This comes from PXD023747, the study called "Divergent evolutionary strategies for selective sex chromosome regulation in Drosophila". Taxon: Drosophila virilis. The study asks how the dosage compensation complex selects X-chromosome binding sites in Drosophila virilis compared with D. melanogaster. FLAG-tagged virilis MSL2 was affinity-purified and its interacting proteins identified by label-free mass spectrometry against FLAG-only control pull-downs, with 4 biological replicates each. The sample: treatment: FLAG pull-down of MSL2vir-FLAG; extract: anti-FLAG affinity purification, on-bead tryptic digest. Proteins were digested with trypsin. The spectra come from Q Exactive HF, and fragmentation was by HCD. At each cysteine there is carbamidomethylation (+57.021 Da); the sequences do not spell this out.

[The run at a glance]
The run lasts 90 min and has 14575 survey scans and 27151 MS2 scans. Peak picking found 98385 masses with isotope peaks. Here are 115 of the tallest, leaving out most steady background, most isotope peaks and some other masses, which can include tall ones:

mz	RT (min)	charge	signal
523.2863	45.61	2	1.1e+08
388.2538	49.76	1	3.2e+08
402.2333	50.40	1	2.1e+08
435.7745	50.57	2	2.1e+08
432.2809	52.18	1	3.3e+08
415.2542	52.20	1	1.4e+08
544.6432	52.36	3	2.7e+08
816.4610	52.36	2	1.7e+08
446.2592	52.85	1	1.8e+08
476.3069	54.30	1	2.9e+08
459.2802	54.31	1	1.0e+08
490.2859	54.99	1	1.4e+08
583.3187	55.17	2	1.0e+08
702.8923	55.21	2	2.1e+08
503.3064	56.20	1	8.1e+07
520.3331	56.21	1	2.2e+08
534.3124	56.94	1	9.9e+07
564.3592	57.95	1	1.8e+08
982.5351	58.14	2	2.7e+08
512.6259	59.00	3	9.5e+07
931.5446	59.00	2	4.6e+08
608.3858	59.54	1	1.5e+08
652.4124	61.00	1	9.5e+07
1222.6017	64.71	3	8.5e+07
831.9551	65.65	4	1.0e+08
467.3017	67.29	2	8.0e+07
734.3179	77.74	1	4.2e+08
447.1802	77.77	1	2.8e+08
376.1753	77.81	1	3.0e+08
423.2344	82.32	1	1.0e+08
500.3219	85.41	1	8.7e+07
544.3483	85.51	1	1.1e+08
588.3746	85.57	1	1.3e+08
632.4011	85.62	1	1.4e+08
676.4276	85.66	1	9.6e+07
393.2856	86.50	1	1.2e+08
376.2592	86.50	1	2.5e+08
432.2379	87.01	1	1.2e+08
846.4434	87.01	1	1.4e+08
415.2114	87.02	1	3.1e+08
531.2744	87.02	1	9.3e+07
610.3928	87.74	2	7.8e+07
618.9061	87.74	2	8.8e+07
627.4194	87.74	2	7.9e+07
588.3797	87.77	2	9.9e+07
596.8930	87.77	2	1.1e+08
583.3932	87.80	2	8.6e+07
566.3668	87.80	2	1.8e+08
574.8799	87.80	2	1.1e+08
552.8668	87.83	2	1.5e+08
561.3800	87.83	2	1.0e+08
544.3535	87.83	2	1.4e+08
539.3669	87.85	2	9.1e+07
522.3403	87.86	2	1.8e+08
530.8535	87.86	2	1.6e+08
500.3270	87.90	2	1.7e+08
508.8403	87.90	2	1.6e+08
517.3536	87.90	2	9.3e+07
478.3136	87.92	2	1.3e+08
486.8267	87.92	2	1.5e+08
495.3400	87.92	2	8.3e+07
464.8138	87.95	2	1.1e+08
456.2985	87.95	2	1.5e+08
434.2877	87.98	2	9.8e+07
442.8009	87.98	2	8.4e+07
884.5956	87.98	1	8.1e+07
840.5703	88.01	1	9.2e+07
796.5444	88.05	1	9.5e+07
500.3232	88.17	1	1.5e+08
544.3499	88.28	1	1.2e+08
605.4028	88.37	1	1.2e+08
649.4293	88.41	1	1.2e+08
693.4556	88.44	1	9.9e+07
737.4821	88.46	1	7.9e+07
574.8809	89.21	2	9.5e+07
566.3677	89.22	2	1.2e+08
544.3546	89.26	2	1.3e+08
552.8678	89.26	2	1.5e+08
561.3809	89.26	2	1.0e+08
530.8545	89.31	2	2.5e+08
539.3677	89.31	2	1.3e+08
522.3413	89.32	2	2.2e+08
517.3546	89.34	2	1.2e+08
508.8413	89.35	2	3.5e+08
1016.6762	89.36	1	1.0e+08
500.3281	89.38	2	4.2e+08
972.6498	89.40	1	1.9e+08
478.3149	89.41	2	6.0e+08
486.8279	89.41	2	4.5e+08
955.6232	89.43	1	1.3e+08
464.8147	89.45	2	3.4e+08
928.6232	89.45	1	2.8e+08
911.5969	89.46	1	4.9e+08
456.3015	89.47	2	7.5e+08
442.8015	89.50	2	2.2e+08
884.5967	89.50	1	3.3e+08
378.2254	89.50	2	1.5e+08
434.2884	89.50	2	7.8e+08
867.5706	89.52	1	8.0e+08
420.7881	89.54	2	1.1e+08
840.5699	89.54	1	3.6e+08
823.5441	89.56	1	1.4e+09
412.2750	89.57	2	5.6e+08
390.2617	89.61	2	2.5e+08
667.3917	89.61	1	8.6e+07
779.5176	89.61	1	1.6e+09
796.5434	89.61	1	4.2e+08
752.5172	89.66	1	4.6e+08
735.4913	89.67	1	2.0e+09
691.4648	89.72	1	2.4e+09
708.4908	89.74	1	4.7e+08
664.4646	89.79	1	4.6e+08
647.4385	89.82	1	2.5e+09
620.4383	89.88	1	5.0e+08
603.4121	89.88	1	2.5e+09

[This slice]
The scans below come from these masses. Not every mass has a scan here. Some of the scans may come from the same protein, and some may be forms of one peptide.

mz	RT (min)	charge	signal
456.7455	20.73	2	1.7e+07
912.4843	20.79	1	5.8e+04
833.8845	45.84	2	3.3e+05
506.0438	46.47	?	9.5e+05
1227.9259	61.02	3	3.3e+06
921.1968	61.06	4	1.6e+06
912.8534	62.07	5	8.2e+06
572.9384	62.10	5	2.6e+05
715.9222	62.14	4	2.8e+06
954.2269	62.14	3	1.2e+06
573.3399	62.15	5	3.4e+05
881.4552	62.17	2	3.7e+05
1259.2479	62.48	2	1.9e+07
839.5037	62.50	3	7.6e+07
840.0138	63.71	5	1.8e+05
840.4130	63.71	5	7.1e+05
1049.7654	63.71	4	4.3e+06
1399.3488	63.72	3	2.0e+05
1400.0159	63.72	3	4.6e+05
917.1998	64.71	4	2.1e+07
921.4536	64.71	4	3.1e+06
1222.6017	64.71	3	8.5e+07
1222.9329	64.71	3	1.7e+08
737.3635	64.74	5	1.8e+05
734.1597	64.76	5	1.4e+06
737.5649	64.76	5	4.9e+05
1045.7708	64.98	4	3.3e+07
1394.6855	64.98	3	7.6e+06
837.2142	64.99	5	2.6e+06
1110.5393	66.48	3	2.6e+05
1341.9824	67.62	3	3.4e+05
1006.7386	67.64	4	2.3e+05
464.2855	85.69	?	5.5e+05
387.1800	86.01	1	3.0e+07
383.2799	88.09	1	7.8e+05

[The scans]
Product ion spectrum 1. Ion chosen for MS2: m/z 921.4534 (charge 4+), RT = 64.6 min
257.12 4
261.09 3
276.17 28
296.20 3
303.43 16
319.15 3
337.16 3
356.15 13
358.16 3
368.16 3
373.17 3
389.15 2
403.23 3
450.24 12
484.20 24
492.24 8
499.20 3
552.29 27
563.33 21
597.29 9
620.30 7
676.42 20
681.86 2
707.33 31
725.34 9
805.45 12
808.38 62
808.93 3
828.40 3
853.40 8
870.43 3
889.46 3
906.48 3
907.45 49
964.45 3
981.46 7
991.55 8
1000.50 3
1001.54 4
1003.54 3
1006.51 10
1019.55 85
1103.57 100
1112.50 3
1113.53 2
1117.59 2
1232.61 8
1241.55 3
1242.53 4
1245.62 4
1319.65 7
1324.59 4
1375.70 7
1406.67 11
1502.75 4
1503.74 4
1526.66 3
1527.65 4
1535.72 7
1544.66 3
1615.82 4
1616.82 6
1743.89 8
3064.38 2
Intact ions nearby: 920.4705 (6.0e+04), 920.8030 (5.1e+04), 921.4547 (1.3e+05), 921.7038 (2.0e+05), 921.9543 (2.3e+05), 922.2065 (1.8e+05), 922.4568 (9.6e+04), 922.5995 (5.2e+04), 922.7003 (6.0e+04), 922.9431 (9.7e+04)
Interpreted peaks:
276.17 → y2 +TR
492.24 → y4 +TD
620.30 → y5 +Q
707.33 → y6 +S
808.38 → y7 +T
907.45 → y8 +V
1006.51 → y9 +V
1103.57 → y10 +P
552.29 → y10 2+
1232.61 → y11 +E
1319.65 → y12 +S
1406.67 → y13 +S
1535.72 → y14 +E
337.16 → b3 +HAQ
450.24 → b4 +L
563.33 → b5 +L
676.42 → b6 +L
805.45 → b7 +E
403.23 → b7 2+
1019.55 → b9 +DV
1502.75 → b13
1615.82 → b14 +L
1743.89 → b15 +Q
1000.50 → b17 2+ +QQ
319.15 → b3-H2O
1001.54 → b9-H2O
991.55 → a9
257.12 → int(QQ)
296.20 → int(PVV)
356.15 → int(PEE)
358.16 → int(LED)
484.20 → int(PEEQ)
597.29 → int(PEEQL)
725.34 → int(PEEQLQ)
1616.82 → b14 isotope
Call: HAQLLLEDVPEEQLQQQM(+15.99)ESSEPVVTSQTDTR via the M+1 peak
Match confidence: very likely, 90%
Protein: Msl-2, isoform A (Dvir\msl-2, B4LSG7)

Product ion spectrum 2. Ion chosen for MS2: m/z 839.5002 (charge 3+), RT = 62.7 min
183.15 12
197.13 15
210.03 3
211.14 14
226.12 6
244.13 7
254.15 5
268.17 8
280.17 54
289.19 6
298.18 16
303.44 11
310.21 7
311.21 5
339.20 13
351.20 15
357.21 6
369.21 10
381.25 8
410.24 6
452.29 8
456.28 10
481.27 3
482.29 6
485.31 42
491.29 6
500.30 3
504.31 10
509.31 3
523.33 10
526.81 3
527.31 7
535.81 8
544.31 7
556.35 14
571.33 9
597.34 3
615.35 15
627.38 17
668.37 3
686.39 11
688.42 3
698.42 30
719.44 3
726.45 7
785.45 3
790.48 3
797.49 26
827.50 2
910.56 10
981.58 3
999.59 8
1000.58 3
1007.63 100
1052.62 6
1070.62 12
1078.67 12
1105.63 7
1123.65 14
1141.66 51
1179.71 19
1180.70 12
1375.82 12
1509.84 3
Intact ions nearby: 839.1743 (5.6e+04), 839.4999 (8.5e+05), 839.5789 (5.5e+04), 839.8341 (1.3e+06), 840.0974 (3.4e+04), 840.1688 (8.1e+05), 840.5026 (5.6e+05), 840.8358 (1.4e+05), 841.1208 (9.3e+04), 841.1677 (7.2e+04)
Interpreted peaks:
289.19 → y3 +AAK
485.31 → y5 +PV
556.35 → y6 +A
627.38 → y7 +A
698.42 → y8 +A
797.49 → y9 +V
910.56 → y10 +L
1007.63 → y11 +P
504.31 → y11 2+
1078.67 → y12 +A
1179.71 → y13 +T
1375.82 → y15 +PV
688.42 → y15 2+
244.13 → b3 +AAT
357.21 → b4 +L
456.28 → b5 +V
527.31 → b6 +A
726.45 → b8 +KA
827.50 → b9 +T
999.59 → b11 +TA
500.30 → b11 2+
1070.62 → b12 +A
535.81 → b12 2+
1141.66 → b13 +A
571.33 → b13 2+
1509.84 → b17
226.12 → b3-H2O
339.20 → b4-H2O
509.31 → b6-H2O
981.58 → b11-H2O
491.29 → b11-H2O 2+
1052.62 → b12-H2O
526.81 → b12-H2O 2+
1123.65 → b13-H2O
1105.63 → b25-H2O 2+
183.15 → int(PL-CO)
197.13 → int(PV)
211.14 → int(PL)
268.17 → int(APV)
280.17 → int(PVT-H2O)
298.18 → int(PVT)
310.21 → int(PLV)
369.21 → int(APVT)
381.25 → int(APLV)
452.29 → int(PLVAA)
523.33 → int(PLVAAA)
Call: AATLVAKATTAAAPVTAPLVAAAPVAAK
Match confidence: near certain, 99%
Protein: Msl-2, isoform A (Dvir\msl-2, B4LSG7)

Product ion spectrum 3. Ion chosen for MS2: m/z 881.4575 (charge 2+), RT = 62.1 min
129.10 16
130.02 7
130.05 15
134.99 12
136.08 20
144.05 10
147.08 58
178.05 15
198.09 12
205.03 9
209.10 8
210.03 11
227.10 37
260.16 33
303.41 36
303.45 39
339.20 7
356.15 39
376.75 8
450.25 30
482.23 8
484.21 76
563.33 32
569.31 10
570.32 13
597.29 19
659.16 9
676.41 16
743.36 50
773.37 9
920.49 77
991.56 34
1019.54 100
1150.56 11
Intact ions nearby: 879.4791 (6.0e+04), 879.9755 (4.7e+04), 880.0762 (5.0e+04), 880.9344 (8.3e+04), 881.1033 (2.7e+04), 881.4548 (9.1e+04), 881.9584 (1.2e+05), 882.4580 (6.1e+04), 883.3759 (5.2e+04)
Interpreted peaks:
147.08 → y1 +Q
260.16 → y2 +L
743.36 → y6
209.10 → b2 +HA
450.25 → b4 +QL
563.33 → b5 +L
676.41 → b6 +L
920.49 → b8 +ED
1019.54 → b9 +V
130.05 → y1-NH3
991.56 → a9
227.10 → int(PE)
356.15 → int(PEE)
484.21 → int(PEEQ)
597.29 → int(PEEQL)
Call: HAQLLLEDVPEEQLQ
Match confidence: near certain, 99%
Protein: Msl-2, isoform A (Dvir\msl-2, B4LSG7)

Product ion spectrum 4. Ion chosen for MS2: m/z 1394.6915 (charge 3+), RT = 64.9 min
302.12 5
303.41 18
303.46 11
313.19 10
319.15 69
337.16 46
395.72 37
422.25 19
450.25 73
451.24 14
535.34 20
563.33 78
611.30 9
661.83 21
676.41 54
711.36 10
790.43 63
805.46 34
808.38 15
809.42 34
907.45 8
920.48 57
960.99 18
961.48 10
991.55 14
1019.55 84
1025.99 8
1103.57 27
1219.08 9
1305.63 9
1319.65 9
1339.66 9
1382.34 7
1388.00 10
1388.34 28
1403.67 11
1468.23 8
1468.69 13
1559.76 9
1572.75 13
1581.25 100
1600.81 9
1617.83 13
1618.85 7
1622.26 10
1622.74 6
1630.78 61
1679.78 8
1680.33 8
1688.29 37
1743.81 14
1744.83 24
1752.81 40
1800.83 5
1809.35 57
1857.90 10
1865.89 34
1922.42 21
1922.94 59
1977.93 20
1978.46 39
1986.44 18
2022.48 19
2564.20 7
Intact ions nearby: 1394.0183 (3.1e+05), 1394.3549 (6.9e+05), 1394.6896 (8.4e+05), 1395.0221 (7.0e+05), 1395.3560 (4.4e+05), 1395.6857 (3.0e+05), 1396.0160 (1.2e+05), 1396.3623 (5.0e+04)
Interpreted peaks:
790.43 → y6
395.72 → y6 2+
611.30 → y10 2+
661.83 → y11 2+ +T
711.36 → y12 2+ +V
1617.83 → y14 +PV
809.42 → y14 2+
960.99 → y17 2+ +SSE
1219.08 → y21 2+
1339.66 → y23 2+ +LQ
1403.67 → y24 2+ +Q
1581.25 → y27 2+ +PEE
1630.78 → y28 2+ +V
1688.29 → y29 2+ +D
1752.81 → y30 2+ +E
1809.35 → y31 2+ +L
1865.89 → y32 2+ +L
1922.42 → y33 2+ +L
1986.44 → y34 2+ +Q
337.16 → b3 +HAQ
450.25 → b4 +L
563.33 → b5 +L
676.41 → b6 +L
805.46 → b7 +E
920.48 → b8 +D
1019.55 → b9 +V
1305.63 → y11-NH3
1600.81 → y14-NH3
1572.75 → y27-NH3 2+
1622.26 → y28-NH3 2+
1679.78 → y29-NH3 2+
1743.81 → y30-H2O 2+
1800.83 → y31-NH3 2+
1977.93 → y34-NH3 2+
319.15 → b3-H2O
422.25 → a4
535.34 → a5
1388.00 → parent-H2O 3+
1388.34 → parent-NH3 3+
313.19 → int(AQL)
1922.94 → y33 2+ isotope
Call: HAQLLLEDVPEEQLQQQMESSEPVVTSQTDTRMNLR via the M+2 peak
Match confidence: very likely, 90%
Protein: Msl-2, isoform A (Dvir\msl-2, B4LSG7)

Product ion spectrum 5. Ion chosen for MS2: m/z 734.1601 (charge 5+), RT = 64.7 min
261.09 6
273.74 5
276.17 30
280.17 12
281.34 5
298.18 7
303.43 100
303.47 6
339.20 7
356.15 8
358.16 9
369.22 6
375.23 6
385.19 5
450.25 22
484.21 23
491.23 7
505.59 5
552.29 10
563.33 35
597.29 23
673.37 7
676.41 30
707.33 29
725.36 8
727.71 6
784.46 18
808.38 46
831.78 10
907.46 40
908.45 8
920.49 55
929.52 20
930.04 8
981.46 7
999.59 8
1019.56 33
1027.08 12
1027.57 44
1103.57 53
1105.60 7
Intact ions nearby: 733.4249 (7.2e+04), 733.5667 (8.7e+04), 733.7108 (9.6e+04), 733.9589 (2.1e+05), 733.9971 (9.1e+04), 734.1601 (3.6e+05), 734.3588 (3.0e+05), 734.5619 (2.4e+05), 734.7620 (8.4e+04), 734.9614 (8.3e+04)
Interpreted peaks:
276.17 → y2 +TR
707.33 → y6
808.38 → y7 +T
907.46 → y8 +V
1103.57 → y10 +PV
552.29 → y10 2+
450.25 → b4
563.33 → b5 +L
676.41 → b6 +L
920.49 → b8 +ED
1019.56 → b9 +V
261.09 → int(ME)
356.15 → int(PEE)
358.16 → int(LED)
385.19 → int(QQQ)
484.21 → int(PEEQ)
597.29 → int(PEEQL)
Call: HAQLLLEDVPEEQLQQQMESSEPVVTSQTDTR via the M+1 peak
Match confidence: very likely, 85%
Protein: Msl-2, isoform A (Dvir\msl-2, B4LSG7)

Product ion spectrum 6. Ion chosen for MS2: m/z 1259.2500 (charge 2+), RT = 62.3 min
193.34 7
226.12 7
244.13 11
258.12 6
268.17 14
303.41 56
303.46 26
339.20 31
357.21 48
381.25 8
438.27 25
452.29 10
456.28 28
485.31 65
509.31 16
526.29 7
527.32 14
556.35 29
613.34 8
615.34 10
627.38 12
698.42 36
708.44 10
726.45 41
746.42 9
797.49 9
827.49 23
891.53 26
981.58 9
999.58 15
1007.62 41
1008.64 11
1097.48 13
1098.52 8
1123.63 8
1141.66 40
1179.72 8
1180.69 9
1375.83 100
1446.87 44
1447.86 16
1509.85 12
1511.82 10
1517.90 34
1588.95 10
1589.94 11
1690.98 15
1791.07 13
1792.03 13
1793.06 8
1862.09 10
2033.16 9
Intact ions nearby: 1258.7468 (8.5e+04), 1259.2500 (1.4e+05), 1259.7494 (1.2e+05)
Interpreted peaks:
485.31 → y5
556.35 → y6 +A
627.38 → y7 +A
698.42 → y8 +A
797.49 → y9 +V
1007.62 → y11 +PL
1179.72 → y13 +TA
1375.83 → y15 +PV
1446.87 → y16 +A
1517.90 → y17 +A
1588.95 → y18 +A
1862.09 → y21 +ATT
244.13 → b3 +AAT
357.21 → b4 +L
456.28 → b5 +V
527.32 → b6 +A
726.45 → b8 +KA
827.49 → b9 +T
999.58 → b11 +TA
1141.66 → b13 +AA
1509.85 → b17
226.12 → b3-H2O
339.20 → b4-H2O
438.27 → b5-H2O
509.31 → b6-H2O
708.44 → b8-H2O
981.58 → b11-H2O
1123.63 → b13-H2O
746.42 → b17-H2O 2+
268.17 → int(APV)
381.25 → int(APLV)
452.29 → int(PLVAA)
1589.94 → y18 isotope
Call: AATLVAKATTAAAPVTAPLVAAAPVAAK via the M+1 peak
Match confidence: near certain, 99%
Protein: Msl-2, isoform A (Dvir\msl-2, B4LSG7)

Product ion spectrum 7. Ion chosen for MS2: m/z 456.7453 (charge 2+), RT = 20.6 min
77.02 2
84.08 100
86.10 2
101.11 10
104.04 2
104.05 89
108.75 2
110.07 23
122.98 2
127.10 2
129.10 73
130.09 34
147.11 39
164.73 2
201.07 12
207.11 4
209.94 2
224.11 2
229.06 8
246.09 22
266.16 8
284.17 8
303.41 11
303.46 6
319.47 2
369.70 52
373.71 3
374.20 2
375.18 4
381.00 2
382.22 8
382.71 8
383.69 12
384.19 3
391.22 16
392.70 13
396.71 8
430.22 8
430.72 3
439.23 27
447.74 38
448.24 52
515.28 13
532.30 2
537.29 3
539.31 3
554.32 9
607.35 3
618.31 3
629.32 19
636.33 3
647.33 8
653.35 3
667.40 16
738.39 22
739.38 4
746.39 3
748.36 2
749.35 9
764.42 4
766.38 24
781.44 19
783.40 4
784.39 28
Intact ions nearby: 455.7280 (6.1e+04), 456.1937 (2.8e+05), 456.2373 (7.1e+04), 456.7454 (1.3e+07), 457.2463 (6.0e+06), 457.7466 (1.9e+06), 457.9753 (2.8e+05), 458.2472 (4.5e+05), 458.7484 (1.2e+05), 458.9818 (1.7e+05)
Interpreted peaks:
147.11 → y1 +K
284.17 → y2 +H
554.32 → y4 +RN
667.40 → y5 +L
781.44 → y6 +N
391.22 → y6 2+
246.09 → b2 +MN
515.28 → b4 +LR
629.32 → b5 +N
766.38 → b6 +H
383.69 → b6 2+
129.10 → y1-H2O
130.09 → y1-NH3
266.16 → y2-H2O
537.29 → y4-NH3
764.42 → y6-NH3
382.71 → y6-NH3 2+
229.06 → b2-NH3
748.36 → b6-H2O
749.35 → b6-NH3
375.18 → b6-NH3 2+
738.39 → a6
447.74 → parent-H2O 2+
448.24 → parent-NH3 2+
84.08 → imm(K-NH3)
86.10 → imm(L/I)
101.11 → imm(K)
104.05 → imm(M)
110.07 → imm(H)
Call: MNLRNHK
Match confidence: near certain, 98%
Protein: Msl-2, isoform A (Dvir\msl-2, B4LSG7)

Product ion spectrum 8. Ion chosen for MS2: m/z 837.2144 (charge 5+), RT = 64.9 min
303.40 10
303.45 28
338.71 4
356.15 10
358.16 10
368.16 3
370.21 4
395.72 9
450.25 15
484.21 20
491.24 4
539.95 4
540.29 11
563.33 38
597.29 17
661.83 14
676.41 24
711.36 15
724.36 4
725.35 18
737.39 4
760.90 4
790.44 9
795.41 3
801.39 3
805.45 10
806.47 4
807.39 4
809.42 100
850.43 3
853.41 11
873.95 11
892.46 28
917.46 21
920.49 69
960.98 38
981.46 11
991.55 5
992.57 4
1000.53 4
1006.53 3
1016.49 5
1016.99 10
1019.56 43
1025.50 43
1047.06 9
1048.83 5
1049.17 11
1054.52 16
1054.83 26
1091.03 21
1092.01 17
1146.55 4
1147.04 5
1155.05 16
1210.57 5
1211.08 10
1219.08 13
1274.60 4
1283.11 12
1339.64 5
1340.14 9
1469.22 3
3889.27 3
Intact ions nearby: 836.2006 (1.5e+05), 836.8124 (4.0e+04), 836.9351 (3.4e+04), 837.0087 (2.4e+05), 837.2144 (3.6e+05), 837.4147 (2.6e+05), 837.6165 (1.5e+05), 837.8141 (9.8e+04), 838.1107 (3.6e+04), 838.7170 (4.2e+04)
Interpreted peaks:
790.44 → y6
395.72 → y6 2+
661.83 → y11 2+
711.36 → y12 2+ +V
760.90 → y13 2+ +V
809.42 → y14 2+ +P
539.95 → y14 3+
873.95 → y15 2+ +E
917.46 → y16 2+ +S
960.98 → y17 2+ +S
1025.50 → y18 2+ +E
1091.03 → y19 2+ +M
1155.05 → y20 2+ +Q
1219.08 → y21 2+ +Q
1283.11 → y22 2+ +Q
1339.64 → y23 2+ +L
450.25 → b4
563.33 → b5 +L
676.41 → b6 +L
338.71 → b6 2+
805.45 → b7 +E
920.49 → b8 +D
1019.56 → b9 +V
1016.49 → y18-H2O 2+
1016.99 → y18-NH3 2+
1146.55 → y20-NH3 2+
1210.57 → y21-NH3 2+
1274.60 → y22-NH3 2+
356.15 → int(PEE)
358.16 → int(LED)
370.21 → int(QLQ)
484.21 → int(PEEQ)
597.29 → int(PEEQL)
725.35 → int(PEEQLQ)
540.29 → y14 3+ isotope
1211.08 → y21-NH3 2+ isotope
1340.14 → y23 2+ isotope
Call: HAQLLLEDVPEEQLQQQMESSEPVVTSQTDTRMNLR via the M+2 peak
Match confidence: near certain, 98%
Protein: Msl-2, isoform A (Dvir\msl-2, B4LSG7)

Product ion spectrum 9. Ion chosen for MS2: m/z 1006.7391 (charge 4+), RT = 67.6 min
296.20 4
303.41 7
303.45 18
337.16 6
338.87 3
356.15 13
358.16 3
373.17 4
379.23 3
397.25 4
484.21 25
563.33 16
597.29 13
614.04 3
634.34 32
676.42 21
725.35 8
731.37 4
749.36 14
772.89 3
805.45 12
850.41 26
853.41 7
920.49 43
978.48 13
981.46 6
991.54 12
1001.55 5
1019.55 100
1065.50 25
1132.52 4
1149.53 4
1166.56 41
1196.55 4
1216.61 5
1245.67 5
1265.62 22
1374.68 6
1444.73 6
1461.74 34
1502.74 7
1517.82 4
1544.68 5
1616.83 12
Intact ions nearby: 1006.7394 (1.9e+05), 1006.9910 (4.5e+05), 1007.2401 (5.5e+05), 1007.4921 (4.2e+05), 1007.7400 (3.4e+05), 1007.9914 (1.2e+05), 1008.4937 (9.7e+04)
Against scan 3, the neutral mass is about 2262.03 Da heavier. The peaks in common include that scan's b5, b6, b8 and b9.
Interpreted peaks:
634.34 → y5
749.36 → y6 +D
850.41 → y7 +T
978.48 → y8 +Q
1065.50 → y9 +S
1166.56 → y10 +T
1265.62 → y11 +V
1461.74 → y13 +PV
731.37 → y13 2+
337.16 → b3 +HAQ
563.33 → b5 +LL
676.42 → b6 +L
805.45 → b7 +E
920.49 → b8 +D
1019.55 → b9 +V
1245.67 → b11 +PE
1374.68 → b12 +E
1502.74 → b13 +Q
1149.53 → y10-NH3
1444.73 → y13-NH3
1132.52 → y20-NH3 2+
1196.55 → y21-NH3 2+
1001.55 → b9-H2O
296.20 → int(PVV)
356.15 → int(PEE)
358.16 → int(LED)
397.25 → int(PVVT)
484.21 → int(PEEQ)
597.29 → int(PEEQL)
725.35 → int(PEEQLQ)
Call: HAQLLLEDVPEEQLQQQMESSEPVVTSQTDTRMNL
Match confidence: near certain, 99%
Protein: Msl-2, isoform A (Dvir\msl-2, B4LSG7)

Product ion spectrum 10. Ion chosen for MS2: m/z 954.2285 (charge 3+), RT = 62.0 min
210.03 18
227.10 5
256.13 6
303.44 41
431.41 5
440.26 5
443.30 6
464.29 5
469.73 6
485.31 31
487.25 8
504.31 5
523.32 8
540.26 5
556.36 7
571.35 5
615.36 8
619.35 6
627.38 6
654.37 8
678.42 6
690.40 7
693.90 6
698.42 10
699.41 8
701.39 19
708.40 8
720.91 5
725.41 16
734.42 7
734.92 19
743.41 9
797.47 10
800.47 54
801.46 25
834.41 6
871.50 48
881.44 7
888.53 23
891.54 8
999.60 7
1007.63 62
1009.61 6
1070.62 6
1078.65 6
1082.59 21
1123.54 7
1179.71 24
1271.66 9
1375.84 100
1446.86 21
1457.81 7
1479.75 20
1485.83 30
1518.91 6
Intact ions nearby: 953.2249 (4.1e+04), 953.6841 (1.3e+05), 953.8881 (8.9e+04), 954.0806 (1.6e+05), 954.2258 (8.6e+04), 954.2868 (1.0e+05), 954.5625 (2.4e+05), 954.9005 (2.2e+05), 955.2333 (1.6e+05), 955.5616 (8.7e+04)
Compared with scan 2, this peptide measures about 344.18 Da heavier. Recurring here: scan 2's y7, y8, y9, y11, y11 2+, y12, y13 and y15. Moved by the same mass: that scan's b4 to 701.39 (b7 here), b5 to 800.47 (b8 here), b6 to 871.50 (b9 here), b8 to 1070.62 (b11 here), b13 to 1485.83 (b16 here).
Interpreted peaks:
485.31 → y5
556.36 → y6 +A
627.38 → y7 +A
698.42 → y8 +A
797.47 → y9 +V
1007.63 → y11 +PL
504.31 → y11 2+
1078.65 → y12 +A
1179.71 → y13 +T
1375.84 → y15 +PV
1446.86 → y16 +A
487.25 → b5
701.39 → b7 +TL
800.47 → b8 +V
871.50 → b9 +A
999.60 → b10 +K
1070.62 → b11 +A
1485.83 → b16
743.41 → b16 2+
734.42 → b16-H2O 2+
734.92 → b16-NH3 2+
523.32 → int(PLVAAA)
Call: STRAATLVAKATTAAAPVTAPLVAAAPVAAK
Match confidence: near certain, 99%
Protein: Msl-2, isoform A (Dvir\msl-2, B4LSG7)

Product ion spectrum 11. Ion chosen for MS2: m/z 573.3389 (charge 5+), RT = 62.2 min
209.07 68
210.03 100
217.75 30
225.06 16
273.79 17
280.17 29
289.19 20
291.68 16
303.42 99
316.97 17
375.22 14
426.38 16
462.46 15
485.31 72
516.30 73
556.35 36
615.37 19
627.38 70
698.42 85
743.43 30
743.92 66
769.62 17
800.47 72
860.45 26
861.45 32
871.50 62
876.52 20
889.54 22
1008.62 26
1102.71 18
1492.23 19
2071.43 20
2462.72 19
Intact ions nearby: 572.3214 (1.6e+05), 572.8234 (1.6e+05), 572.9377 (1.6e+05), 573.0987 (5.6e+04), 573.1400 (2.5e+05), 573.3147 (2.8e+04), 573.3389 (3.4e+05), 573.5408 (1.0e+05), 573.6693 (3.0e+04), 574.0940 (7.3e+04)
Interpreted peaks:
289.19 → y3 +AAK
485.31 → y5 +PV
556.35 → y6 +A
627.38 → y7 +A
698.42 → y8 +A
800.47 → b8
871.50 → b9 +A
743.43 → b16 2+
743.92 → b16 2+ isotope
Call: STRAATLVAKATTAAAPVTAPLVAAAPVAAK via the M+2 peak
Match confidence: very likely, 90%
Protein: Msl-2, isoform A (Dvir\msl-2, B4LSG7)

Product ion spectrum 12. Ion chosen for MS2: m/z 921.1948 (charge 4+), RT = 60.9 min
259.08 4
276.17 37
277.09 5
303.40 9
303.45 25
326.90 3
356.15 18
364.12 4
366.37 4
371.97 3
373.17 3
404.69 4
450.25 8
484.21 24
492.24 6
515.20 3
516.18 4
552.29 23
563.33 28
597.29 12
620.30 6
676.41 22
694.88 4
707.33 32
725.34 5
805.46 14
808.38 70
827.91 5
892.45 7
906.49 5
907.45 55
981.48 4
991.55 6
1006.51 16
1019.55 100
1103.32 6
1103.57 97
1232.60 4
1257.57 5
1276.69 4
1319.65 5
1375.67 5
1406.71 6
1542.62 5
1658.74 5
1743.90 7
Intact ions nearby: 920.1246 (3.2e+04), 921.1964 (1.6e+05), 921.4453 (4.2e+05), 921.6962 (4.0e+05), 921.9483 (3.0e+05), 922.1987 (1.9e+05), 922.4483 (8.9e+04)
Compared with scan 9, this peptide measures about 342.18 Da lighter. Recurring here: that scan's b5, b6, b7 and b9.
Interpreted peaks:
276.17 → y2 +TR
492.24 → y4 +TD
620.30 → y5 +Q
707.33 → y6 +S
808.38 → y7 +T
404.69 → y7 2+
907.45 → y8 +V
1006.51 → y9 +V
1103.57 → y10 +P
552.29 → y10 2+
1232.60 → y11 +E
1319.65 → y12 +S
450.25 → b4
563.33 → b5 +L
676.41 → b6 +L
805.46 → b7 +E
1019.55 → b9 +DV
1743.90 → b15
259.08 → int(M(+15.99)E-H2O)
277.09 → int(M(+15.99)E)
356.15 → int(PEE)
364.12 → int(M(+15.99)ES)
484.21 → int(PEEQ)
597.29 → int(PEEQL)
Call: HAQLLLEDVPEEQLQQQM(+15.99)ESSEPVVTSQTDTR
Match confidence: near certain, 99%
Protein: Msl-2, isoform A (Dvir\msl-2, B4LSG7)

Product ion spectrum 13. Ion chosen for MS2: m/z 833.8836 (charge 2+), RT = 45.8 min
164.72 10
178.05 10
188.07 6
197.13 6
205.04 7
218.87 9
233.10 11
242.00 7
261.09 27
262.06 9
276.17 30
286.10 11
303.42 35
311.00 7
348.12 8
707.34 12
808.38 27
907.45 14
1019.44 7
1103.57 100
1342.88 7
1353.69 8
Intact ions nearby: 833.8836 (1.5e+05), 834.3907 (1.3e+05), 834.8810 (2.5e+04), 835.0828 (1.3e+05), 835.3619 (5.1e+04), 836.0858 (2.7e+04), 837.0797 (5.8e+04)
Against scan 12, this peptide measures about 2015.00 Da lighter. Shared peaks include scan 12's y2, y6, y7, y8 and y10.
Interpreted peaks:
276.17 → y2 +TR
707.34 → y6
808.38 → y7 +T
907.45 → y8 +V
1103.57 → y10 +PV
261.09 → b2 +ME
233.10 → a2
197.13 → int(PV)
Call: MESSEPVVTSQTDTR
Match confidence: near certain, 99%
Protein: Msl-2, isoform A (Dvir\msl-2, B4LSG7)

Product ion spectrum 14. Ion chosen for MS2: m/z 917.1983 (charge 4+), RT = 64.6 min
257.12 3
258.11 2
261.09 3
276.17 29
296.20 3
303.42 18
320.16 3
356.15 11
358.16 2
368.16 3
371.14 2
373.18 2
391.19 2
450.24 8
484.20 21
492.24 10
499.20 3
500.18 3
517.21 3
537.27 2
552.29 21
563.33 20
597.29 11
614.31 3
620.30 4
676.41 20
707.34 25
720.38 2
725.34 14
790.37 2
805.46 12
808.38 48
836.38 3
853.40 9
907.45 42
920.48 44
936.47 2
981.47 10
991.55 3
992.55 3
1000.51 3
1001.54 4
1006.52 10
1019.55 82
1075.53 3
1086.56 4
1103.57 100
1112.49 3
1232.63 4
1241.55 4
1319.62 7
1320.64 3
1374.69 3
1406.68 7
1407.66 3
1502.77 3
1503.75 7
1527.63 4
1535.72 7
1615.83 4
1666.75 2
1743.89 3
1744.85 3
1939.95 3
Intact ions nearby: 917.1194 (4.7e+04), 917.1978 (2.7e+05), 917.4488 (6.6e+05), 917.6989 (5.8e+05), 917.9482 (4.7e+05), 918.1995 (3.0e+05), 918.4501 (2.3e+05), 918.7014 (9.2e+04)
Against scan 12, this peptide measures about 15.99 Da lighter. The peaks in common include that scan's y4, y5, y6, y7, y8, y9, y10 and y10 2+.
Interpreted peaks:
276.17 → y2 +TR
391.19 → y3 +D
492.24 → y4 +T
620.30 → y5 +Q
707.34 → y6 +S
808.38 → y7 +T
907.45 → y8 +V
1006.52 → y9 +V
1103.57 → y10 +P
552.29 → y10 2+
1406.68 → y13 +SSE
1535.72 → y14 +E
1666.75 → y15 +M
450.24 → b4
563.33 → b5 +L
676.41 → b6 +L
805.46 → b7 +E
920.48 → b8 +D
1019.55 → b9 +V
1374.69 → b12 +PEE
1502.77 → b13 +Q
1615.83 → b14 +L
1743.89 → b15 +Q
936.47 → b16 2+ +Q
1000.51 → b17 2+ +Q
790.37 → y7-H2O
1001.54 → b9-H2O
257.12 → int(QQ)
258.11 → int(EQ)
261.09 → int(ME)
296.20 → int(PVV)
356.15 → int(PEE)
358.16 → int(LED)
484.20 → int(PEEQ)
597.29 → int(PEEQL)
725.34 → int(PEEQLQ)
Call: HAQLLLEDVPEEQLQQQMESSEPVVTSQTDTR
Match confidence: near certain, 99%
Protein: Msl-2, isoform A (Dvir\msl-2, B4LSG7)

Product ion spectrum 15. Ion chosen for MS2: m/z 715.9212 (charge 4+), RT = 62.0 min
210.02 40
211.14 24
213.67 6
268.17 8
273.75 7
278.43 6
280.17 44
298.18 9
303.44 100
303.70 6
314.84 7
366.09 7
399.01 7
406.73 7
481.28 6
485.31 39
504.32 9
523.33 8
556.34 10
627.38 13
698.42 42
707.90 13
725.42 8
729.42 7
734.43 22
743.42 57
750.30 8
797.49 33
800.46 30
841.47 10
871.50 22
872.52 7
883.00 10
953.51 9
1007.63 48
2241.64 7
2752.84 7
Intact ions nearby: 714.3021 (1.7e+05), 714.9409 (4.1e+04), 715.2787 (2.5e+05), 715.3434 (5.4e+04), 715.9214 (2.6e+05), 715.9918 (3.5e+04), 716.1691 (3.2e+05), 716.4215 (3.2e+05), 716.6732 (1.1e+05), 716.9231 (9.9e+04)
Same neutral mass as scan 10, in a different charge state and at about the same time. Shared peaks include that scan's b16 2+, y5, y6, y7, y8, y9, y11 and y11 2+.
Interpreted peaks:
485.31 → y5
556.34 → y6 +A
627.38 → y7 +A
698.42 → y8 +A
797.49 → y9 +V
1007.63 → y11 +PL
504.32 → y11 2+
800.46 → b8
871.50 → b9 +A
707.90 → b15 2+
743.42 → b16 2+ +A
883.00 → b19-H2O 2+
211.14 → int(PL)
268.17 → int(APV)
280.17 → int(PVT-H2O)
298.18 → int(PVT)
523.33 → int(PLVAAA)
Call: STRAATLVAKATTAAAPVTAPLVAAAPVAAK
Match confidence: very likely, 90%
Protein: Msl-2, isoform A (Dvir\msl-2, B4LSG7)

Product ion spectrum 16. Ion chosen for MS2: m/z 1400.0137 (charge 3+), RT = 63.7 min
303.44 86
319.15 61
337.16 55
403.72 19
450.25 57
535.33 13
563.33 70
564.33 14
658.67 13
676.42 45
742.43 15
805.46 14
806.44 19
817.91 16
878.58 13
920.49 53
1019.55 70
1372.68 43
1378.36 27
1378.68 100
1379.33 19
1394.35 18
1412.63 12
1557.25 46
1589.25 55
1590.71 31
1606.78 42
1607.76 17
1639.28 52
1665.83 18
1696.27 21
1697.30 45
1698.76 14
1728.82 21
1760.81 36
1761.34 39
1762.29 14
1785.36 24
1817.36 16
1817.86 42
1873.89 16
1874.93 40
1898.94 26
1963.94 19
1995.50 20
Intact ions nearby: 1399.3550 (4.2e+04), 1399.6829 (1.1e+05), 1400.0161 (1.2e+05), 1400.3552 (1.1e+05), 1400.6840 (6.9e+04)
Interpreted peaks:
806.44 → y6
403.72 → y6 2+
1589.25 → y27 2+
1696.27 → y29 2+ +DV
1760.81 → y30 2+ +E
1817.36 → y31 2+ +L
1873.89 → y32 2+ +L
337.16 → b3 +HAQ
450.25 → b4 +L
563.33 → b5 +L
676.42 → b6 +L
805.46 → b7 +E
920.49 → b8 +D
1019.55 → b9 +V
1557.25 → y27-CH4SO 2+
1728.82 → y30-CH4SO 2+
1785.36 → y31-CH4SO 2+
319.15 → b3-H2O
535.33 → a5
1817.86 → y31 2+ isotope
Call: HAQLLLEDVPEEQLQQQMESSEPVVTSQTDTRM(+15.99)NLR via the M+2 peak
Match confidence: toss-up, 55%
Protein: Msl-2, isoform A (Dvir\msl-2, B4LSG7), if the peptide is right

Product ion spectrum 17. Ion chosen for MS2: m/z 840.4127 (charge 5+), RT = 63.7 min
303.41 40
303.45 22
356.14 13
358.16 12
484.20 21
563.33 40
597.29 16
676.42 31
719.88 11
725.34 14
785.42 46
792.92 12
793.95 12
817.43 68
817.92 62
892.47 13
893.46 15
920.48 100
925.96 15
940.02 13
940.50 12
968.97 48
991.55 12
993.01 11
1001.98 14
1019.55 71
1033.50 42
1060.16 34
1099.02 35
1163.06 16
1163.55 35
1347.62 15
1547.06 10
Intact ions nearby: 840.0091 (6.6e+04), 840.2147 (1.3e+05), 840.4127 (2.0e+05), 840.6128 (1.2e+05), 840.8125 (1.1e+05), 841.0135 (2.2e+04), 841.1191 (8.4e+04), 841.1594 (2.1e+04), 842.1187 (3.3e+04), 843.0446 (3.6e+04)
Interpreted peaks:
817.43 → y14 2+
968.97 → y17 2+ +SSE
1033.50 → y18 2+ +E
1099.02 → y19 2+ +M
1163.06 → y20 2+ +Q
1347.62 → y23 2+ +LQQ
563.33 → b5
676.42 → b6 +L
920.48 → b8 +ED
1019.55 → b9 +V
785.42 → y14-CH4SO 2+
356.14 → int(PEE)
358.16 → int(LED)
484.20 → int(PEEQ)
597.29 → int(PEEQL)
Call: HAQLLLEDVPEEQLQQQMESSEPVVTSQTDTRM(+15.99)NLR via the M+2 peak
Match confidence: very likely, 85%
Protein: Msl-2, isoform A (Dvir\msl-2, B4LSG7)

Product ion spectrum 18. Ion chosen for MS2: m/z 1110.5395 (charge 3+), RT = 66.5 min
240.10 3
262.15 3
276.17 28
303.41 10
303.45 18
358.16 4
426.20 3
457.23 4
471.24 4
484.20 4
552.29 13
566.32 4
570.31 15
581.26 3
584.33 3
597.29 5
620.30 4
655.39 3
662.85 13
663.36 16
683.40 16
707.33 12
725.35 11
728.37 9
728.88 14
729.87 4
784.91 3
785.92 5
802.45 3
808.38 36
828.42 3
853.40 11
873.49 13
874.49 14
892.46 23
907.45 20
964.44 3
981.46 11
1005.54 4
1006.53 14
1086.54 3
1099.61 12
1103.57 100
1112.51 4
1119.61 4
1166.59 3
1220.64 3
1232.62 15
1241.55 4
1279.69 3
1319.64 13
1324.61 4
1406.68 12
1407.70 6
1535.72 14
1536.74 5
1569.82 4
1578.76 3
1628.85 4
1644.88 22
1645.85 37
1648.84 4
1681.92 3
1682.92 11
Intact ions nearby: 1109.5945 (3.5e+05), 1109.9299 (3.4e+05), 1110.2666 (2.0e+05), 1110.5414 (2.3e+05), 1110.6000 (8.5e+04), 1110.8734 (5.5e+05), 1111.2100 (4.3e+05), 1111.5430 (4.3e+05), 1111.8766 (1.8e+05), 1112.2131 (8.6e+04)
Relative to scan 14, this peptide measures about 336.17 Da lighter. Shared peaks include that scan's y6, y7, y8, y9, y10, y10 2+, y13 and y14. Shifted by that mass: scan 14's b8 to 584.33 (b5 here), b9 to 683.40 (b6 here), b13 to 1166.59 (b10 here).
Interpreted peaks:
276.17 → y2 +TR
620.30 → y5 +QTD
707.33 → y6 +S
808.38 → y7 +T
907.45 → y8 +V
1006.53 → y9 +V
1103.57 → y10 +P
552.29 → y10 2+
1232.62 → y11 +E
1319.64 → y12 +S
1406.68 → y13 +S
1535.72 → y14 +E
584.33 → b5
683.40 → b6 +V
1166.59 → b10
1279.69 → b11 +L
1086.54 → y10-NH3
566.32 → b5-H2O
1645.85 → b14-H2O
358.16 → int(LED)
457.23 → int(LEDV)
471.24 → int(LLED)
484.20 → int(PEEQ)
597.29 → int(PEEQL)
725.35 → int(PEEQLQ)
Call: LLLEDVPEEQLQQQMESSEPVVTSQTDTR
Match confidence: near certain, 99%
Protein: Msl-2, isoform A (Dvir\msl-2, B4LSG7)

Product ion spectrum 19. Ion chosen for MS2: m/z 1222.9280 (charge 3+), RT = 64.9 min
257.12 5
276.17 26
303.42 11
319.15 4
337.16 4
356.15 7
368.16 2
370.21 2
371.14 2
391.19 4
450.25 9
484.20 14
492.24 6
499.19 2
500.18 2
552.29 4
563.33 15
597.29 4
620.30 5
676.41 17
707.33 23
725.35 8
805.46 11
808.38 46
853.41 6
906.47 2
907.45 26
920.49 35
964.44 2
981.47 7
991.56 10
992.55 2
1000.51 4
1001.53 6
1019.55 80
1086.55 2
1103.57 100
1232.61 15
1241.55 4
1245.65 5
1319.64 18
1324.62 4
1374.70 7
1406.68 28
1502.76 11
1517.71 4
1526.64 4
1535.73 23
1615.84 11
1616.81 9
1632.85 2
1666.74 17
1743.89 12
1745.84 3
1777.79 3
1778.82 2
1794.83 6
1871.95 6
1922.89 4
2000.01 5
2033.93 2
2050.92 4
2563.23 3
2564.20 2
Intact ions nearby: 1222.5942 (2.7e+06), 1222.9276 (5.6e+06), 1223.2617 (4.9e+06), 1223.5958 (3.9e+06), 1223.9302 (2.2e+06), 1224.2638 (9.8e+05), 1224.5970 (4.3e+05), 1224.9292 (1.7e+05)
Interpreted peaks:
276.17 → y2 +TR
391.19 → y3 +D
492.24 → y4 +T
620.30 → y5 +Q
707.33 → y6 +S
808.38 → y7 +T
907.45 → y8 +V
1103.57 → y10 +PV
552.29 → y10 2+
1232.61 → y11 +E
1319.64 → y12 +S
1406.68 → y13 +S
1535.73 → y14 +E
1794.83 → y16 +QM
1922.89 → y17 +Q
2050.92 → y18 +Q
337.16 → b3 +HAQ
450.25 → b4 +L
563.33 → b5 +L
676.41 → b6 +L
805.46 → b7 +E
920.49 → b8 +D
1019.55 → b9 +V
1245.65 → b11 +PE
1374.70 → b12 +E
1502.76 → b13 +Q
1615.84 → b14 +L
1743.89 → b15 +Q
1871.95 → b16 +Q
2000.01 → b17 +Q
1000.51 → b17 2+
1086.55 → y10-NH3
1517.71 → y14-H2O
1777.79 → y16-NH3
2033.93 → y18-NH3
319.15 → b3-H2O
1001.53 → b9-H2O
991.56 → a9
257.12 → int(QQ)
356.15 → int(PEE)
370.21 → int(QLQ)
484.20 → int(PEEQ)
597.29 → int(PEEQL)
725.35 → int(PEEQLQ)
Call: HAQLLLEDVPEEQLQQQMESSEPVVTSQTDTR via the M+1 peak
Match confidence: near certain, 99%
Protein: Msl-2, isoform A (Dvir\msl-2, B4LSG7)

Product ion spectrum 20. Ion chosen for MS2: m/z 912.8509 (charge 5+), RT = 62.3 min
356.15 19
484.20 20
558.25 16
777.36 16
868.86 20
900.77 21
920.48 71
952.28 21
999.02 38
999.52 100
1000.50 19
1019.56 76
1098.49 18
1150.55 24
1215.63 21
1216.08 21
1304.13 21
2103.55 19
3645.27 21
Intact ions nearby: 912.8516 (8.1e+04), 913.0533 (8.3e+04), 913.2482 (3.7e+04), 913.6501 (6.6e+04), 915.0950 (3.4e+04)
Interpreted peaks:
999.02 → y17 2+
920.48 → b8
1019.56 → b9 +V
1000.50 → b17 2+
2103.55 → y36-NH3 2+
484.20 → int(PEEQ)
999.52 → y17 2+ isotope
Call: HAQLLLEDVPEEQLQQQMESSEPVVTSQTDTRMNLRNHK via the M+1 peak
Match confidence: toss-up, 40%
Protein: Msl-2, isoform A (Dvir\msl-2, B4LSG7), if the peptide is right

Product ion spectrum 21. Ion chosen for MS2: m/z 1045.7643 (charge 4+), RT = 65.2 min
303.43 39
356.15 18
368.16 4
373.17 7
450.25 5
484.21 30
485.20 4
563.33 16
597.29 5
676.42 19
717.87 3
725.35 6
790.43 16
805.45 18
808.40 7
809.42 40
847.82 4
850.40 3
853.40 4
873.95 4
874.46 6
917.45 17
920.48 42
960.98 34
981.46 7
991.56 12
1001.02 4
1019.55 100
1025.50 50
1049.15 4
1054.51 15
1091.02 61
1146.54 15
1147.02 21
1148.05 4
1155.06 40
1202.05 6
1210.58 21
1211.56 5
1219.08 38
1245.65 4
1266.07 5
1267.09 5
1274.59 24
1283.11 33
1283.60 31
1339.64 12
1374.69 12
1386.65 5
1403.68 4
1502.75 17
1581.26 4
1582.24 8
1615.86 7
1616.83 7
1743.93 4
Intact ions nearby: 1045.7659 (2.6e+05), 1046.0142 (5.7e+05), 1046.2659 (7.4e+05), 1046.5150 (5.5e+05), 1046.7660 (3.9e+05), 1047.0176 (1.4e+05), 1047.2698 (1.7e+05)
Against scan 9, this peptide measures about 156.10 Da heavier. The peaks in common include that scan's b5, b6, b7, b8, b9, b11, b12 and b13. Moved by the same mass, divided by the ion's charge: that scan's y5 to 790.43 (y6 here), y13 2+ to 809.42 (y14 2+ here).
Interpreted peaks:
790.43 → y6
809.42 → y14 2+
873.95 → y15 2+ +E
917.45 → y16 2+ +S
960.98 → y17 2+ +S
1025.50 → y18 2+ +E
1091.02 → y19 2+ +M
1155.06 → y20 2+ +Q
1219.08 → y21 2+ +Q
1283.11 → y22 2+ +Q
1339.64 → y23 2+ +L
1403.68 → y24 2+ +Q
1581.26 → y27 2+ +PEE
1054.51 → y27 3+
450.25 → b4
563.33 → b5 +L
676.42 → b6 +L
805.45 → b7 +E
920.48 → b8 +D
1019.55 → b9 +V
1245.65 → b11 +PE
1374.69 → b12 +E
1502.75 → b13 +Q
1615.86 → b14 +L
1743.93 → b15 +Q
1146.54 → y20-NH3 2+
1210.58 → y21-NH3 2+
1274.59 → y22-NH3 2+
991.56 → a9
356.15 → int(PEE)
484.21 → int(PEEQ)
597.29 → int(PEEQL)
725.35 → int(PEEQLQ)
874.46 → y15 2+ isotope
Call: HAQLLLEDVPEEQLQQQMESSEPVVTSQTDTRMNLR
Match confidence: near certain, 99%
Protein: Msl-2, isoform A (Dvir\msl-2, B4LSG7)

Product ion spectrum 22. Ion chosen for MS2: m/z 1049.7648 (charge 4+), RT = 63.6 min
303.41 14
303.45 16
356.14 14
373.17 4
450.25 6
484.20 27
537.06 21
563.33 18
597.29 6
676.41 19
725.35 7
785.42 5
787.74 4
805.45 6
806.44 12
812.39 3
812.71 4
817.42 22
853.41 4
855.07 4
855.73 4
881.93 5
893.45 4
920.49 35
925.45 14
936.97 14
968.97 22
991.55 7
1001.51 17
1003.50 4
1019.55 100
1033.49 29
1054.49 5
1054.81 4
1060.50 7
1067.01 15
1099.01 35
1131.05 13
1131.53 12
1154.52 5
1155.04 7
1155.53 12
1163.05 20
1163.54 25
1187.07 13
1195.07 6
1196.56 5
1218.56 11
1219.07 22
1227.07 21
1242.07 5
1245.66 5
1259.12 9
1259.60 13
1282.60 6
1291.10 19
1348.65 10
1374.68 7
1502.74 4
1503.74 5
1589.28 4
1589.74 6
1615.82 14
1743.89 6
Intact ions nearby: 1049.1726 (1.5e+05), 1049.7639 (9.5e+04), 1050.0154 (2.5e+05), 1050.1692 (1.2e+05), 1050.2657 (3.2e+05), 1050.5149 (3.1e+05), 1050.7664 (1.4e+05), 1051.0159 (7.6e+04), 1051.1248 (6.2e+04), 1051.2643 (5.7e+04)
Relative to scan 21, the neutral mass is about 16.00 Da heavier. Shared peaks include scan 21's b6, b7, b8, b9, b11, b12, b13 and b15. Moved by the same mass, divided by the ion's charge: scan 21's y6 to 806.44, y14 2+ to 817.42, y15 2+ to 881.93, y16 2+ to 925.45, y17 2+ to 968.97.
Interpreted peaks:
806.44 → y6
817.42 → y14 2+
881.93 → y15 2+ +E
925.45 → y16 2+ +S
968.97 → y17 2+ +S
1033.49 → y18 2+ +E
1099.01 → y19 2+ +M
1163.05 → y20 2+ +Q
1227.07 → y21 2+ +Q
1291.10 → y22 2+ +Q
450.25 → b4
563.33 → b5 +L
676.41 → b6 +L
805.45 → b7 +E
920.49 → b8 +D
1019.55 → b9 +V
1245.66 → b11 +PE
1374.68 → b12 +E
1502.74 → b13 +Q
1615.82 → b14 +L
1743.89 → b15 +Q
785.42 → y14-CH4SO 2+
936.97 → y17-CH4SO 2+
1067.01 → y19-CH4SO 2+
1131.05 → y20-CH4SO 2+
1154.52 → y20-NH3 2+
1195.07 → y21-CH4SO 2+
1218.56 → y21-NH3 2+
1282.60 → y22-NH3 2+
356.14 → int(PEE)
484.20 → int(PEEQ)
597.29 → int(PEEQL)
725.35 → int(PEEQLQ)
1219.07 → y21-NH3 2+ isotope
1503.74 → b13 isotope
Call: HAQLLLEDVPEEQLQQQMESSEPVVTSQTDTRM(+15.99)NLR
Match confidence: near certain, 99%
Protein: Msl-2, isoform A (Dvir\msl-2, B4LSG7)

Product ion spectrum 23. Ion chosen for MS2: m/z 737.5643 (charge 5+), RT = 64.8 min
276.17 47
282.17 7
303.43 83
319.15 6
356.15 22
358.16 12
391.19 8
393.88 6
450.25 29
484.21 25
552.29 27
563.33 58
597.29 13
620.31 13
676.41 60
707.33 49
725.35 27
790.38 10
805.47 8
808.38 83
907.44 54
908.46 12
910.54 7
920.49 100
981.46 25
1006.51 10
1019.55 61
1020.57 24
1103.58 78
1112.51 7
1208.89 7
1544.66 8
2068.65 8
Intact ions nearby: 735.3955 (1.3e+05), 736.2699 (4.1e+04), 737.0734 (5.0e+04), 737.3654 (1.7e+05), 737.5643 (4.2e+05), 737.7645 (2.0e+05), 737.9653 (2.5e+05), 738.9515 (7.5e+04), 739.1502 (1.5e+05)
Interpreted peaks:
276.17 → y2 +TR
391.19 → y3 +D
620.31 → y5 +QT
707.33 → y6 +S
808.38 → y7 +T
907.44 → y8 +V
1006.51 → y9 +V
1103.58 → y10 +P
552.29 → y10 2+
450.25 → b4
563.33 → b5 +L
282.17 → b5 2+
676.41 → b6 +L
805.47 → b7 +E
920.49 → b8 +D
1019.55 → b9 +V
790.38 → y7-H2O
319.15 → b3-H2O
356.15 → int(PEE)
358.16 → int(LED)
484.21 → int(PEEQ)
597.29 → int(PEEQL)
725.35 → int(PEEQLQ)
Call: HAQLLLEDVPEEQLQQQM(+15.99)ESSEPVVTSQTDTR via the M+2 peak
Match confidence: very likely, 85%
Protein: Msl-2, isoform A (Dvir\msl-2, B4LSG7)

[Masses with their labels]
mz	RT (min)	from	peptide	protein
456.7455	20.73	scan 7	MNLRNHK	Dvir\msl-2
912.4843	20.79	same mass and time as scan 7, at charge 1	MNLRNHK	Dvir\msl-2
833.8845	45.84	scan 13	MESSEPVVTSQTDTR	Dvir\msl-2
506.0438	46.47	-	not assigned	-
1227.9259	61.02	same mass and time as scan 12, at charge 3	HAQLLLEDVPEEQLQQQM(+15.99)ESSEPVVTSQTDTR	Dvir\msl-2
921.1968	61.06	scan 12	HAQLLLEDVPEEQLQQQM(+15.99)ESSEPVVTSQTDTR	Dvir\msl-2
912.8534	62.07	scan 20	HAQLLLEDVPEEQLQQQMESSEPVVTSQTDTRMNLRNHK via the M+1 peak (only a guess)	Dvir\msl-2, if the peptide is right
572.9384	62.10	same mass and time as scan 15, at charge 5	STRAATLVAKATTAAAPVTAPLVAAAPVAAK	Dvir\msl-2
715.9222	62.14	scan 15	STRAATLVAKATTAAAPVTAPLVAAAPVAAK	Dvir\msl-2
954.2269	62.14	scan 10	STRAATLVAKATTAAAPVTAPLVAAAPVAAK	Dvir\msl-2
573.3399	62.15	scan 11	STRAATLVAKATTAAAPVTAPLVAAAPVAAK via the M+2 peak	Dvir\msl-2
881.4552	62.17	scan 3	HAQLLLEDVPEEQLQ	Dvir\msl-2
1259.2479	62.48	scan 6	AATLVAKATTAAAPVTAPLVAAAPVAAK via the M+1 peak	Dvir\msl-2
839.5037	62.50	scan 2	AATLVAKATTAAAPVTAPLVAAAPVAAK	Dvir\msl-2
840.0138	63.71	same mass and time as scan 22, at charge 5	HAQLLLEDVPEEQLQQQMESSEPVVTSQTDTRM(+15.99)NLR	Dvir\msl-2
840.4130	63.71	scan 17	HAQLLLEDVPEEQLQQQMESSEPVVTSQTDTRM(+15.99)NLR via the M+2 peak	Dvir\msl-2
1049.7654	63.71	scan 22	HAQLLLEDVPEEQLQQQMESSEPVVTSQTDTRM(+15.99)NLR	Dvir\msl-2
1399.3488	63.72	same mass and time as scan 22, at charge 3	HAQLLLEDVPEEQLQQQMESSEPVVTSQTDTRM(+15.99)NLR	Dvir\msl-2
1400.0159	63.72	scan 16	HAQLLLEDVPEEQLQQQMESSEPVVTSQTDTRM(+15.99)NLR via the M+2 peak (uncertain)	Dvir\msl-2, if the peptide is right
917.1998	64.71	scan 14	HAQLLLEDVPEEQLQQQMESSEPVVTSQTDTR	Dvir\msl-2
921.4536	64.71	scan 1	HAQLLLEDVPEEQLQQQM(+15.99)ESSEPVVTSQTDTR via the M+1 peak	Dvir\msl-2
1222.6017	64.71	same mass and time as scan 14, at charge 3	HAQLLLEDVPEEQLQQQMESSEPVVTSQTDTR	Dvir\msl-2
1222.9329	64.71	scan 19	HAQLLLEDVPEEQLQQQMESSEPVVTSQTDTR via the M+1 peak	Dvir\msl-2
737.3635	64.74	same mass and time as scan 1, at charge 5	HAQLLLEDVPEEQLQQQM(+15.99)ESSEPVVTSQTDTR via the M+1 peak	Dvir\msl-2
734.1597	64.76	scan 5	HAQLLLEDVPEEQLQQQMESSEPVVTSQTDTR via the M+1 peak	Dvir\msl-2
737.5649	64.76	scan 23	HAQLLLEDVPEEQLQQQM(+15.99)ESSEPVVTSQTDTR via the M+2 peak	Dvir\msl-2
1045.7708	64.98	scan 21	HAQLLLEDVPEEQLQQQMESSEPVVTSQTDTRMNLR	Dvir\msl-2
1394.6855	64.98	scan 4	HAQLLLEDVPEEQLQQQMESSEPVVTSQTDTRMNLR via the M+2 peak	Dvir\msl-2
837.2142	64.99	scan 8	HAQLLLEDVPEEQLQQQMESSEPVVTSQTDTRMNLR via the M+2 peak	Dvir\msl-2
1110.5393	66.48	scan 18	LLLEDVPEEQLQQQMESSEPVVTSQTDTR	Dvir\msl-2
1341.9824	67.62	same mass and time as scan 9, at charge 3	HAQLLLEDVPEEQLQQQMESSEPVVTSQTDTRMNL	Dvir\msl-2
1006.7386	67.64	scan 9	HAQLLLEDVPEEQLQQQMESSEPVVTSQTDTRMNL	Dvir\msl-2
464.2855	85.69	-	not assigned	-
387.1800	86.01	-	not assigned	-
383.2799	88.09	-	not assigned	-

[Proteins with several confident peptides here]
- Scans 1, 2, 3, 4, 5, 6, 7, 8, 9, 10, 11, 12, 13, 14, 15, 17, 18, 19, 21, 22 and 23: 9 peptides of Msl-2, isoform A (Dvir\msl-2, B4LSG7). These scans cover residues 335-373 and 455-485 of its 812 residues. Scans 16 and 20 may belong here too.